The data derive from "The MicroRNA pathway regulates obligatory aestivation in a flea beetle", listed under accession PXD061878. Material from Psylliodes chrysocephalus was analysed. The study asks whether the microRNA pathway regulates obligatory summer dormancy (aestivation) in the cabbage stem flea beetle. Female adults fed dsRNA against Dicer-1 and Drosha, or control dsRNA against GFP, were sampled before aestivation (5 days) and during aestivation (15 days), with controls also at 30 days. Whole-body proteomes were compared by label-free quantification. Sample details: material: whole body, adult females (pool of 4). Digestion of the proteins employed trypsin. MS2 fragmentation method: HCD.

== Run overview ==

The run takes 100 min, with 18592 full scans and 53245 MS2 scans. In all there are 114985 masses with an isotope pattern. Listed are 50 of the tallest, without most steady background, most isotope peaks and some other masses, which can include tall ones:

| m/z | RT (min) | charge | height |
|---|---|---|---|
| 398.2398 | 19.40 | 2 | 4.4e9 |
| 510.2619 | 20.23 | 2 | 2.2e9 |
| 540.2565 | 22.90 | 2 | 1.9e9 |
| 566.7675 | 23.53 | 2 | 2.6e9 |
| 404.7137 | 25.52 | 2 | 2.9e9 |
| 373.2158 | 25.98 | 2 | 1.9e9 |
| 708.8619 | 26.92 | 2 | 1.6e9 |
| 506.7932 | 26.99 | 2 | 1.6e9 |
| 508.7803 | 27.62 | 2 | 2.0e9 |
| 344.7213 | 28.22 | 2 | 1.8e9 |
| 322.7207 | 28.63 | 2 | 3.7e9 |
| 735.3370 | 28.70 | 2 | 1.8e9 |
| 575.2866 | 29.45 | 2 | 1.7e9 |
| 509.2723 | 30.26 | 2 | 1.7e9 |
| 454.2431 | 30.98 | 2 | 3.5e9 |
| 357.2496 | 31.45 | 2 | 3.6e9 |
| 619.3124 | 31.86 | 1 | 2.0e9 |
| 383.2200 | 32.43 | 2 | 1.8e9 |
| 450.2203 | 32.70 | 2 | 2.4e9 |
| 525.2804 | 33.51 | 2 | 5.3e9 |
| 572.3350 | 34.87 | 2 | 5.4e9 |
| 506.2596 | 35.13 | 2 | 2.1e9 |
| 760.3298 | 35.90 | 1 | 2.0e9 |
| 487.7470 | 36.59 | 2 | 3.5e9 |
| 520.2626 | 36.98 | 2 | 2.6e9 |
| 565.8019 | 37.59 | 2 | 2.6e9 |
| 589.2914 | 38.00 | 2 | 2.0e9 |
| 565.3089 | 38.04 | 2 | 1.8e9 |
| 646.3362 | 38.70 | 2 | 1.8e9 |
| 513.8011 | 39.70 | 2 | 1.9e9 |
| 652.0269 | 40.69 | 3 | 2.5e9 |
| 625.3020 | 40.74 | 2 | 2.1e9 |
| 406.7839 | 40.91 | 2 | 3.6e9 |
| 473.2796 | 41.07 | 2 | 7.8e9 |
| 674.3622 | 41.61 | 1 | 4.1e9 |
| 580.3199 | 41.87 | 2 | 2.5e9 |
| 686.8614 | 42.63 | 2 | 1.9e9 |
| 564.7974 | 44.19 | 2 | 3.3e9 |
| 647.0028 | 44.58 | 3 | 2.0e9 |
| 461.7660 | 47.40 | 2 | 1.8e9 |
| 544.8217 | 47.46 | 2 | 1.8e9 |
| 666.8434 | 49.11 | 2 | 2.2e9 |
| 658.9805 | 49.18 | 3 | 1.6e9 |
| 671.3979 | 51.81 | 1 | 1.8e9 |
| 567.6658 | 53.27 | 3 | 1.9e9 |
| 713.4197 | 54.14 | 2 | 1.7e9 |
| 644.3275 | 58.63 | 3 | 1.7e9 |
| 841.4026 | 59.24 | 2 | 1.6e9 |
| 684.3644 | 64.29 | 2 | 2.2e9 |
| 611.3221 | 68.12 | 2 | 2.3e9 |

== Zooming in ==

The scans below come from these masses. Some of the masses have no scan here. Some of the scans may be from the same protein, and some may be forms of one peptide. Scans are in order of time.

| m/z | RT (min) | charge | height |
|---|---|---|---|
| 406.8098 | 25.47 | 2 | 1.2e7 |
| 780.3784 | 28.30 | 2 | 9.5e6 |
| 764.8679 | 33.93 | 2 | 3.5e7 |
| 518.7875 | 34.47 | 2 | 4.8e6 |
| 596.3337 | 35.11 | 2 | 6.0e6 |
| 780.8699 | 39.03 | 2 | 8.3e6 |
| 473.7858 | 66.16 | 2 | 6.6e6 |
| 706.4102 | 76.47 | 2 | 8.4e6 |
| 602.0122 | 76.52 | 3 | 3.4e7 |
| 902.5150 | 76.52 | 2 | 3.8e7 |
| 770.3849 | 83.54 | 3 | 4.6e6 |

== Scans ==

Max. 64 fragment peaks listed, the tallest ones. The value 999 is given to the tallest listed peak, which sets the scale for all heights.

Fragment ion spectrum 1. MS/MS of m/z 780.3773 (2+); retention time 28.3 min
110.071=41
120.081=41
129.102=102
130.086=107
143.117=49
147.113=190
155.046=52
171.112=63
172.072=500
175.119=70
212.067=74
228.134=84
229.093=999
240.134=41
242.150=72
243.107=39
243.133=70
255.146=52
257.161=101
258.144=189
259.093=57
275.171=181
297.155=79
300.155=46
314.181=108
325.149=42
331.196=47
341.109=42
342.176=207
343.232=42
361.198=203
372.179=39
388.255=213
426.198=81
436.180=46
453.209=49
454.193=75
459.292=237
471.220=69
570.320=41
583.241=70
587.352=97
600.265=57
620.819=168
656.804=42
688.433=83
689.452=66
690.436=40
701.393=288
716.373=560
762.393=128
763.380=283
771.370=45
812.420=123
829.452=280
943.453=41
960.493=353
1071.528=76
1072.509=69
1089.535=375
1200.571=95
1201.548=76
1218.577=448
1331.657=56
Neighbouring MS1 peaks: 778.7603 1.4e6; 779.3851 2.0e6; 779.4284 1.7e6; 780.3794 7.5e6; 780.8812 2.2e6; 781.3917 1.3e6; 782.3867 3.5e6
Annotation: y1 +K = 147.113, y2 +Q = 275.171, y3 +L = 388.255, y4 +A = 459.292, y5 +Q = 587.352, y6 +N = 701.393, y7 +Q = 829.452, y8 +M = 960.493, y9 +E = 1089.535, y10 +E = 1218.577, y11 +L = 1331.657, b2 +NG = 172.072, b3 +G = 229.093, b4 +L = 342.176, b5 +E = 471.220, b6 +E = 600.265, y1-H2O = 129.102, y1-NH3 = 130.086, y2-H2O = 257.161, y2-NH3 = 258.144, y5-NH3 = 570.320, y7-NH3 = 812.420, y9-H2O = 1071.528, y9-NH3 = 1072.509, y10-H2O = 1200.571, y10-NH3 = 1201.548, b2-NH3 = 155.046, b3-NH3 = 212.067, b4-NH3 = 325.149, b5-H2O = 453.209, b5-NH3 = 454.193, b6-NH3 = 583.241, a4 = 314.181, precursor-H2O 2+ = 771.370, internal GL-CO = 143.117, internal GL = 171.112, internal GGL = 228.134, internal LQ = 242.150, internal QN = 243.107, internal LE = 243.133, internal EE = 259.093, internal GLE = 300.155, internal LEE = 372.179
Ranked matches:
- NGGLEEMQNQALQK: secure, 99%
Protein: phosphoserine transaminase (PSYICH_LOCUS8318, A0A9P0G9T0)

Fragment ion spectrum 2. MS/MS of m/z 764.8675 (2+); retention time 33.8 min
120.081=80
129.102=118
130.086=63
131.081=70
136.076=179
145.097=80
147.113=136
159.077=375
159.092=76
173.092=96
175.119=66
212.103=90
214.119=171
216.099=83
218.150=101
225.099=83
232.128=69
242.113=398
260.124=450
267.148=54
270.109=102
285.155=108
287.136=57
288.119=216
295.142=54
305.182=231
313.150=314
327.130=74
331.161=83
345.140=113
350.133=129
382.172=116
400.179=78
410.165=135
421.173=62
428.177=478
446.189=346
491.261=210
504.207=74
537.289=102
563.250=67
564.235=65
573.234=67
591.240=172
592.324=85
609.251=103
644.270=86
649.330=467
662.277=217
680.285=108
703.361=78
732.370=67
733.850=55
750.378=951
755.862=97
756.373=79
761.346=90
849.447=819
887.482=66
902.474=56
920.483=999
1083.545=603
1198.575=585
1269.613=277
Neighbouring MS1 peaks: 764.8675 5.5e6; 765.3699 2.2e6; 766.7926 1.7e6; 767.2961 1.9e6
Annotation: y1 +K = 147.113, y2 +A = 218.150, y3 +S = 305.182, y4 +W = 491.261, y6 +GT = 649.330, y7 +T = 750.378, y8 +V = 849.447, y9 +A = 920.483, y10 +Y = 1083.545, y11 +D = 1198.575, y12 +A = 1269.613, b2 +TG = 159.077, b3 +T = 260.124, b4 +A = 331.161, b5 +D = 446.189, b6 +Y = 609.251, b7 +A = 680.285, y1-H2O = 129.102, y1-NH3 = 130.086, y7-H2O = 732.370, y9-H2O = 902.474, b3-H2O = 242.113, b4-H2O = 313.150, b5-H2O = 428.177, b6-H2O = 591.240, b7-H2O = 662.277, b8-H2O = 761.346, a2 = 131.081, a3 = 232.128, precursor-H2O 2+ = 755.862, internal TA-CO = 145.097, internal TA = 173.092, internal TAD-H2O = 270.109, internal TAD = 288.119, internal GTAD = 345.140, internal ADY = 350.133, internal ADYA = 421.173, Y immonium = 136.076, W immonium = 159.092
Ranked matches:
- TGTADYAVTGTWSAK: secure, 99%
Protein: phosphoserine transaminase (PSYICH_LOCUS8318, A0A9P0G9T0)

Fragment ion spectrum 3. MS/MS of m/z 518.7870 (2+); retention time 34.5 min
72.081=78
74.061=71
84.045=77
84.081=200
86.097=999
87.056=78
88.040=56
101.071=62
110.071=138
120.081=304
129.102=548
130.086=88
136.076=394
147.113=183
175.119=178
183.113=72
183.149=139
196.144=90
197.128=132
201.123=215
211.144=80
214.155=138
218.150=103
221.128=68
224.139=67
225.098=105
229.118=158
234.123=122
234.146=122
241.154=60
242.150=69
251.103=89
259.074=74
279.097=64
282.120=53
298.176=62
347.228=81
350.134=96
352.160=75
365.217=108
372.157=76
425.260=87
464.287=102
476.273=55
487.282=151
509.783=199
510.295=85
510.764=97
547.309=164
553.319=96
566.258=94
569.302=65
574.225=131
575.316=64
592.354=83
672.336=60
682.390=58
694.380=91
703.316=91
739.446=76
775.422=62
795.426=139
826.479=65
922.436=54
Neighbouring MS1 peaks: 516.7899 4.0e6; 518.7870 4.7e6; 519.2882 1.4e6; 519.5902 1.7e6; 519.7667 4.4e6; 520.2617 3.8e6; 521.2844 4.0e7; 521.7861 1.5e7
Annotation: y1 +K = 147.113, y2 +S = 234.146, y3 +I = 347.228, y4 +E = 476.273, y5 +A = 547.309, y6 +F = 694.380, y7 +T = 795.426, b2 +QL = 242.150, y1-H2O = 129.102, y1-NH3 = 130.086, b2-H2O = 224.139, b6-H2O = 672.336, a1 = 101.071, a2 = 214.155, precursor-H2O 2+ = 509.783, T immonium = 74.061, E-H2O immonium = 84.045, K-NH3 immonium = 84.081, L/I immonium = 86.097, F immonium = 120.081
Ranked matches:
- QLTFAEISK: secure, 99%
Protein: 26S proteasome non-ATPase regulatory subunit 13 (PSYICH_LOCUS3380, A0A9P0GA17)
Likely co-fragmented peptide: SHGYEYNIQVFAK (3+), giving y2 = 218.150, b2 = 225.098, b3 = 282.120, y3 = 365.217, y4 = 464.287, b5 = 574.225

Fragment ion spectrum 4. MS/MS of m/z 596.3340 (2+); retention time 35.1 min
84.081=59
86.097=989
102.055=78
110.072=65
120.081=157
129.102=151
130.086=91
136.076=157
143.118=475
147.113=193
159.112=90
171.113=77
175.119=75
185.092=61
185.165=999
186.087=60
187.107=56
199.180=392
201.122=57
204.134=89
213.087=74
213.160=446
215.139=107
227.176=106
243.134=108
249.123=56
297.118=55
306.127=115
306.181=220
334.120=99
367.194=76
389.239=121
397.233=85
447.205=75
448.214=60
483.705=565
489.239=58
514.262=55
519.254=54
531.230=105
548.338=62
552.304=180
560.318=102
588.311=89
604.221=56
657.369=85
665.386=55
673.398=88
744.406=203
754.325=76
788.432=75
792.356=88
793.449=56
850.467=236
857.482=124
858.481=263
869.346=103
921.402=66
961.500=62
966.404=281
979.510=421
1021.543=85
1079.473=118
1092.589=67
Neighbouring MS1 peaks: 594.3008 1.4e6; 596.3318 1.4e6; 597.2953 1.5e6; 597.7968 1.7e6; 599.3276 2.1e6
Annotation: y1 +K = 147.113, y3 +LE = 389.239, y4 +Y = 552.304, y5 +I = 665.386, y6 +Q = 793.449, y7 +G = 850.467, y8 +E = 979.510, y9 +L = 1092.589, b2 +VL = 213.160, y1-H2O = 129.102, y1-NH3 = 130.086, y8-H2O = 961.500, a2 = 185.165, internal GQ = 186.087, internal LE-CO = 215.139, internal LE = 243.134, K-NH3 immonium = 84.081, L/I immonium = 86.097, E immonium = 102.055, Y immonium = 136.076
Ranked matches:
- VLEGQIYLEK: secure, 99%
Protein: 26S proteasome non-ATPase regulatory subunit 13 (PSYICH_LOCUS3380, A0A9P0GA17)

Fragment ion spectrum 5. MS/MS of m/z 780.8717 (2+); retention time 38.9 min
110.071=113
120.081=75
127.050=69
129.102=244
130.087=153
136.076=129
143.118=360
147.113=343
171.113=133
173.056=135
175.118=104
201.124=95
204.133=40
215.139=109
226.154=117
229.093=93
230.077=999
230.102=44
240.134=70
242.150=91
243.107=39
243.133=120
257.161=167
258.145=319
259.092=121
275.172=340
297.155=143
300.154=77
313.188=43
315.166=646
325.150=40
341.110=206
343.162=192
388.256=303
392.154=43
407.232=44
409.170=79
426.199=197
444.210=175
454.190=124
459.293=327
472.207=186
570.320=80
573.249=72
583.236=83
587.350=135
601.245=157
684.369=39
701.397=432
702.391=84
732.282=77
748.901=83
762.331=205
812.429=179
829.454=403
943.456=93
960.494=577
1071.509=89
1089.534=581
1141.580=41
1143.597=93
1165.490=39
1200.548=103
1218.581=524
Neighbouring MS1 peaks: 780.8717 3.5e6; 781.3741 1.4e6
Relative to scan 1, the neutral mass is about 0.99 Da heavier. Recurring here: scan 1's y3, y4, y5, y6, y7, y8, y9 and y10. Moved by the same mass: that scan's b2 to 173.056, b3 to 230.077, b4 to 343.162, b5 to 472.207, b6 to 601.245.
Annotation: y1 +K = 147.113, y2 +Q = 275.172, y3 +L = 388.256, y4 +A = 459.293, y5 +Q = 587.350, y6 +N = 701.397, y7 +Q = 829.454, y8 +M = 960.494, y9 +E = 1089.534, y10 +E = 1218.581, b2 +N(deam)G = 173.056, b3 +G = 230.077, b4 +L = 343.162, b5 +E = 472.207, b6 +E = 601.245, b7 +M = 732.282, y1-H2O = 129.102, y1-NH3 = 130.087, y2-H2O = 257.161, y2-NH3 = 258.145, y5-NH3 = 570.320, y6-NH3 = 684.369, y7-NH3 = 812.429, b4-H2O = 325.150, b5-H2O = 454.190, b6-H2O = 583.236, a4 = 315.166, a5 = 444.210, a6 = 573.249, internal GL-CO = 143.118, internal GL = 171.113, internal LE-CO = 215.139, internal LQ = 242.150, internal QN = 243.107, internal LE = 243.133, internal EE = 259.092, internal GLE = 300.154, internal QAL = 313.188
Ranked matches:
- N(deam)GGLEEMQNQALQK: secure, 99%
Protein: phosphoserine transaminase (PSYICH_LOCUS8318, A0A9P0G9T0)

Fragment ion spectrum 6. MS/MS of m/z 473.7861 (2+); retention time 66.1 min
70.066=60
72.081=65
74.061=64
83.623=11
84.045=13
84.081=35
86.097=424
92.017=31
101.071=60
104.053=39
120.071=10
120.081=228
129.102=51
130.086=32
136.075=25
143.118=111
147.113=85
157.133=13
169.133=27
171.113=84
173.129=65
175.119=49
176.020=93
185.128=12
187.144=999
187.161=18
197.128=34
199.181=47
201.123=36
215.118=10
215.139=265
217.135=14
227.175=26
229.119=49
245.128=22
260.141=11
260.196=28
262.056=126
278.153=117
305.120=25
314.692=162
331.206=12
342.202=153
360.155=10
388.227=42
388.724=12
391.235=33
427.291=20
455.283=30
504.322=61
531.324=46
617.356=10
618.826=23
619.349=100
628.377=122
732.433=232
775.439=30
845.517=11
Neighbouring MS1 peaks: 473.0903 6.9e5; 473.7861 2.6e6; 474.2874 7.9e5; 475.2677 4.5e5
Annotation: y1 +K = 147.113, y2 +M = 278.153, y3 +I = 391.235, y4 +L = 504.322, y5 +D = 619.349, y6 +I = 732.433, y7 +L = 845.517, b2 +TL = 215.139, y1-H2O = 129.102, y1-NH3 = 130.086, y2-H2O = 260.141, b2-H2O = 197.128, a1 = 74.061, a2 = 187.144, internal LI-CO = 199.181, internal ID-CO = 201.123, internal LI = 227.175, internal ID = 229.119, internal LID = 342.202, internal LIDL = 455.283, K-NH3 immonium = 84.081, L/I immonium = 86.097, M immonium = 104.053
Ranked matches:
- TLIDLIMK: secure, 99%
Protein: Enoyl-[acyl-carrier-protein] reductase, mitochondrial (PSYICH_LOCUS11990, A0A9P0D6F9)

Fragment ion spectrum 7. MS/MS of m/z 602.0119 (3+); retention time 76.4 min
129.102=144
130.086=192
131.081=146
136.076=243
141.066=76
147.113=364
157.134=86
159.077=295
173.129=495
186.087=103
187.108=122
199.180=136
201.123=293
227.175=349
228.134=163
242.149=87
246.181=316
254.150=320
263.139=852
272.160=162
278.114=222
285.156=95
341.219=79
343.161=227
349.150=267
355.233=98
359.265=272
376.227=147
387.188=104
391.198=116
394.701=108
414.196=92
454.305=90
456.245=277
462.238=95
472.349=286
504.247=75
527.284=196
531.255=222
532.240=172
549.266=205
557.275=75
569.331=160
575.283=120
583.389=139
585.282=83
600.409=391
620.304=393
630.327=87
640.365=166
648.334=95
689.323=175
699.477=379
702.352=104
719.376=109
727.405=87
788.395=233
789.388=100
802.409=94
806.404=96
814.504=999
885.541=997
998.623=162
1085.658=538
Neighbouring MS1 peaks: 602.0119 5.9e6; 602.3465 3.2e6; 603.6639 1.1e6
Annotation: y1 +K = 147.113, y2 +V = 246.181, y3 +L = 359.265, y4 +L = 472.349, y5 +Q = 600.409, y6 +V = 699.477, y7 +D = 814.504, y8 +A = 885.541, y9 +L = 998.623, y10 +S = 1085.658, b2 +AS = 159.077, b3 +L = 272.160, b5 +YN = 549.266, b6 +A = 620.304, b7 +V = 719.376, b8 +S = 806.404, y1-H2O = 129.102, y1-NH3 = 130.086, b2-H2O = 141.066, b3-H2O = 254.150, b5-H2O = 531.255, b5-NH3 = 532.240, b7-NH3 = 702.352, b8-H2O = 788.395, a2 = 131.081, internal SL-CO = 173.129, internal NA = 186.087, internal VS = 187.108, internal LL-CO = 199.180, internal SL = 201.123, internal LL = 227.175, internal VQ = 228.134, internal QL = 242.149, internal YN = 278.114, internal NAV = 285.156, internal VQL = 341.219, internal DVQ = 343.161, internal YNA = 349.150, internal QLL = 355.233, internal SLAD = 387.188, internal LYN = 391.198, internal ADVQ = 414.196, internal VQLL = 454.305, internal DVQL = 456.245, internal LYNA = 462.238, Y immonium = 136.076
Ranked matches:
- ASLYNAVSLADVQLLVK: secure, 99%
Protein: phosphoserine transaminase (PSYICH_LOCUS8318, A0A9P0G9T0)

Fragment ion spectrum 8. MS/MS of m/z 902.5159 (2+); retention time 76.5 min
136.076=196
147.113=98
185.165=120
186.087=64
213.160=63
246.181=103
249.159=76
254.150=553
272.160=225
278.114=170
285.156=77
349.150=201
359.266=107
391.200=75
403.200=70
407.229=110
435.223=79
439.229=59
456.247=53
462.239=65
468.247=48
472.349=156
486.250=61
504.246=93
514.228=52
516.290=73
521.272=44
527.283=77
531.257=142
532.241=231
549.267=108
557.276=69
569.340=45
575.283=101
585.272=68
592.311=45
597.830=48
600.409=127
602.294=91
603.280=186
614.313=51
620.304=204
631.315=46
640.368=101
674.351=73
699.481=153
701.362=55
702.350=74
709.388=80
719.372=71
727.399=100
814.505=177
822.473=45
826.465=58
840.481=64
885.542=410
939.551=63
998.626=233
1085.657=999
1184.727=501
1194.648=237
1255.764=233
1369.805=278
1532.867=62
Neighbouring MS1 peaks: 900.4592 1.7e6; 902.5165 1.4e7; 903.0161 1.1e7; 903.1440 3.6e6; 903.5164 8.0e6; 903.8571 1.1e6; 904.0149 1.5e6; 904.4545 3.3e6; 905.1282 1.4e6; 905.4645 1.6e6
Same neutral mass as scan 7, in a different charge state and at about the same time. Shared peaks include scan 7's y3, y4, y5, y6, y7, y8, y9 and y10.
Annotation: y1 +K = 147.113, y2 +V = 246.181, y3 +L = 359.266, y4 +L = 472.349, y5 +Q = 600.409, y6 +V = 699.481, y7 +D = 814.505, y8 +A = 885.542, y9 +L = 998.626, y10 +S = 1085.657, y11 +V = 1184.727, y12 +A = 1255.764, y13 +N = 1369.805, y14 +Y = 1532.867, b3 +ASL = 272.160, b4 +Y = 435.223, b5 +N = 549.267, b6 +A = 620.304, b7 +V = 719.372, b3-H2O = 254.150, b5-H2O = 531.257, b5-NH3 = 532.241, b6-H2O = 602.294, b6-NH3 = 603.280, b7-H2O = 701.362, b7-NH3 = 702.350, a4 = 407.229, a5 = 521.272, a6 = 592.311, internal LV-CO = 185.165, internal NA = 186.087, internal LV = 213.160, internal YN = 278.114, internal NAV = 285.156, internal YNA = 349.150, internal LYN = 391.200, internal DVQL = 456.247, Y immonium = 136.076
Ranked matches:
- ASLYNAVSLADVQLLVK: secure, 99%
Protein: phosphoserine transaminase (PSYICH_LOCUS8318, A0A9P0G9T0)

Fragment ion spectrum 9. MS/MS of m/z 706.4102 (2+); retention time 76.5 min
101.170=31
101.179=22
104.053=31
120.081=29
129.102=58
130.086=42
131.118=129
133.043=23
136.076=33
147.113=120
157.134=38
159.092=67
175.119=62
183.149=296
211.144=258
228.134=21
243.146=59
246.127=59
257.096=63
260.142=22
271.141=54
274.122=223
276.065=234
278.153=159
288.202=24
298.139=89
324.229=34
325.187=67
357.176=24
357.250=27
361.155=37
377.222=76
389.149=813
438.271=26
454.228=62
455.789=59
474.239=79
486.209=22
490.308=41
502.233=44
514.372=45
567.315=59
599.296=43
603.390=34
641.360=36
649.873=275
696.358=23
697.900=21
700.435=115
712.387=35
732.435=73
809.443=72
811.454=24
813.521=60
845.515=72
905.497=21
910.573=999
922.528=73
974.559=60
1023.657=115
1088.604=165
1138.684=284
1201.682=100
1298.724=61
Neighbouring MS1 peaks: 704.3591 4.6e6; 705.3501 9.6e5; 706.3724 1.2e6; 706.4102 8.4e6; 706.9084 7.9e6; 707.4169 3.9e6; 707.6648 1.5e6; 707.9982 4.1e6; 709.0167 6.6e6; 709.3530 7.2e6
Annotation: y1 +K = 147.113, y2 +M = 278.153, y3 +V = 377.222, y4 +L = 490.308, y5 +L = 603.390, y6 +E = 732.435, y7 +I = 845.515, y8 +E = 974.559, y9 +N = 1088.604, y10 +L = 1201.682, y11 2+ +P = 649.873, b2 +LP = 211.144, b3 +L = 324.229, b4 +N = 438.271, b5 +E = 567.315, b7 +IE = 809.443, b8 +L = 922.528, y1-H2O = 129.102, y1-NH3 = 130.086, y2-H2O = 260.142, y11-NH3 2+ = 641.360, b8-NH3 = 905.497, a2 = 183.149, precursor-NH3 2+ = 697.900, internal PLN = 325.187, internal LNE = 357.176, internal PLNE = 454.228, internal PLNEIE = 696.358, M immonium = 104.053
Ranked matches:
- LPLNEIELLVMK: probable, 90%
Protein: 26S proteasome non-ATPase regulatory subunit 13 (PSYICH_LOCUS3380, A0A9P0GA17)

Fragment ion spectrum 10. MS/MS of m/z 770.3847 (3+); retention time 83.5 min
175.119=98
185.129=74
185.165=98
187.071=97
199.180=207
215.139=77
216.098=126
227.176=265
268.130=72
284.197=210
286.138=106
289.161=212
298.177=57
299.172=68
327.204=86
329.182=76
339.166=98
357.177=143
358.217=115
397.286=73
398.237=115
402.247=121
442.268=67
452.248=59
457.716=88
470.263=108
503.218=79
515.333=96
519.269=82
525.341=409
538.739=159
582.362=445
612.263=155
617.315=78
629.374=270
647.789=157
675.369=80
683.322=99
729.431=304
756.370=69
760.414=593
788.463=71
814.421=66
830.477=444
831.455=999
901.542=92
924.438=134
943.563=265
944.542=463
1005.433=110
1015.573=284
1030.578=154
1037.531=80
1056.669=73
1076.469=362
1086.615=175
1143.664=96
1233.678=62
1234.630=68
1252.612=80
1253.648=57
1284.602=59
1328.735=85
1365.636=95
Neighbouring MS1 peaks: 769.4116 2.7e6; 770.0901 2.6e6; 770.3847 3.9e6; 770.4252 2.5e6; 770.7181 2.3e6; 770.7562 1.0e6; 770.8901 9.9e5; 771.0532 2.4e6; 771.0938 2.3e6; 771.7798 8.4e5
Annotation: y1 +R = 175.119, y2 +N = 289.161, y3 +L = 402.247, y4 +L = 515.333, y5 +N = 629.374, y6 +M = 760.414, y7 +A = 831.455, y8 +I = 944.542, y9 +A = 1015.573, y10 +A = 1086.615, y11 +F = 1233.678, b2 +II = 227.176, b3 +M = 358.217, b5 +MQ = 617.315, b10 = 1005.433, b11 +A = 1076.469, y7-NH3 = 814.421, a2 = 199.180, internal AI = 185.129, internal AAIA = 327.204
Ranked matches:
- IIMMQGGGC(cam)GAFAAIAMNLLNR: secure, 99%
Protein: phosphoserine transaminase (PSYICH_LOCUS8318, A0A9P0G9T0)

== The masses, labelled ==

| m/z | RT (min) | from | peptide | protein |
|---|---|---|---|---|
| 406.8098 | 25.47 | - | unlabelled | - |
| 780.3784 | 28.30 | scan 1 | NGGLEEMQNQALQK | phosphoserine transaminase (A0A9P0G9T0) |
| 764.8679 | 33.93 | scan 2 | TGTADYAVTGTWSAK | phosphoserine transaminase (A0A9P0G9T0) |
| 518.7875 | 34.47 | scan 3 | QLTFAEISK | 26S proteasome non-ATPase regulatory subunit 13 (A0A9P0GA17) |
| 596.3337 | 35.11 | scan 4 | VLEGQIYLEK | 26S proteasome non-ATPase regulatory subunit 13 (A0A9P0GA17) |
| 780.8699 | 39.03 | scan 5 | N(deam)GGLEEMQNQALQK | phosphoserine transaminase (A0A9P0G9T0) |
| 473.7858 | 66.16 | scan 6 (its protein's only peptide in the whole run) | TLIDLIMK | Enoyl-[acyl-carrier-protein] reductase, mitochondrial (A0A9P0D6F9) (rests on one peptide) |
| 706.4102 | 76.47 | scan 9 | LPLNEIELLVMK | 26S proteasome non-ATPase regulatory subunit 13 (A0A9P0GA17) |
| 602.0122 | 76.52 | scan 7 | ASLYNAVSLADVQLLVK | phosphoserine transaminase (A0A9P0G9T0) |
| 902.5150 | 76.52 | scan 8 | ASLYNAVSLADVQLLVK | phosphoserine transaminase (A0A9P0G9T0) |
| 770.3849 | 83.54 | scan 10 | IIMMQGGGC(cam)GAFAAIAMNLLNR | phosphoserine transaminase (A0A9P0G9T0) |

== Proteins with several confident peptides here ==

- Scans 1, 2, 5, 7, 8 and 10: 4 peptides of phosphoserine transaminase (PSYICH_LOCUS8318, A0A9P0G9T0). These scans cover residues 72-108, 259-272 and 341-357 of its 369 residues.
- Scans 3, 4 and 9: 3 peptides of 26S proteasome non-ATPase regulatory subunit 13 (PSYICH_LOCUS3380, A0A9P0GA17). These scans cover residues 124-133, 299-307 and 311-322 of its 386 residues.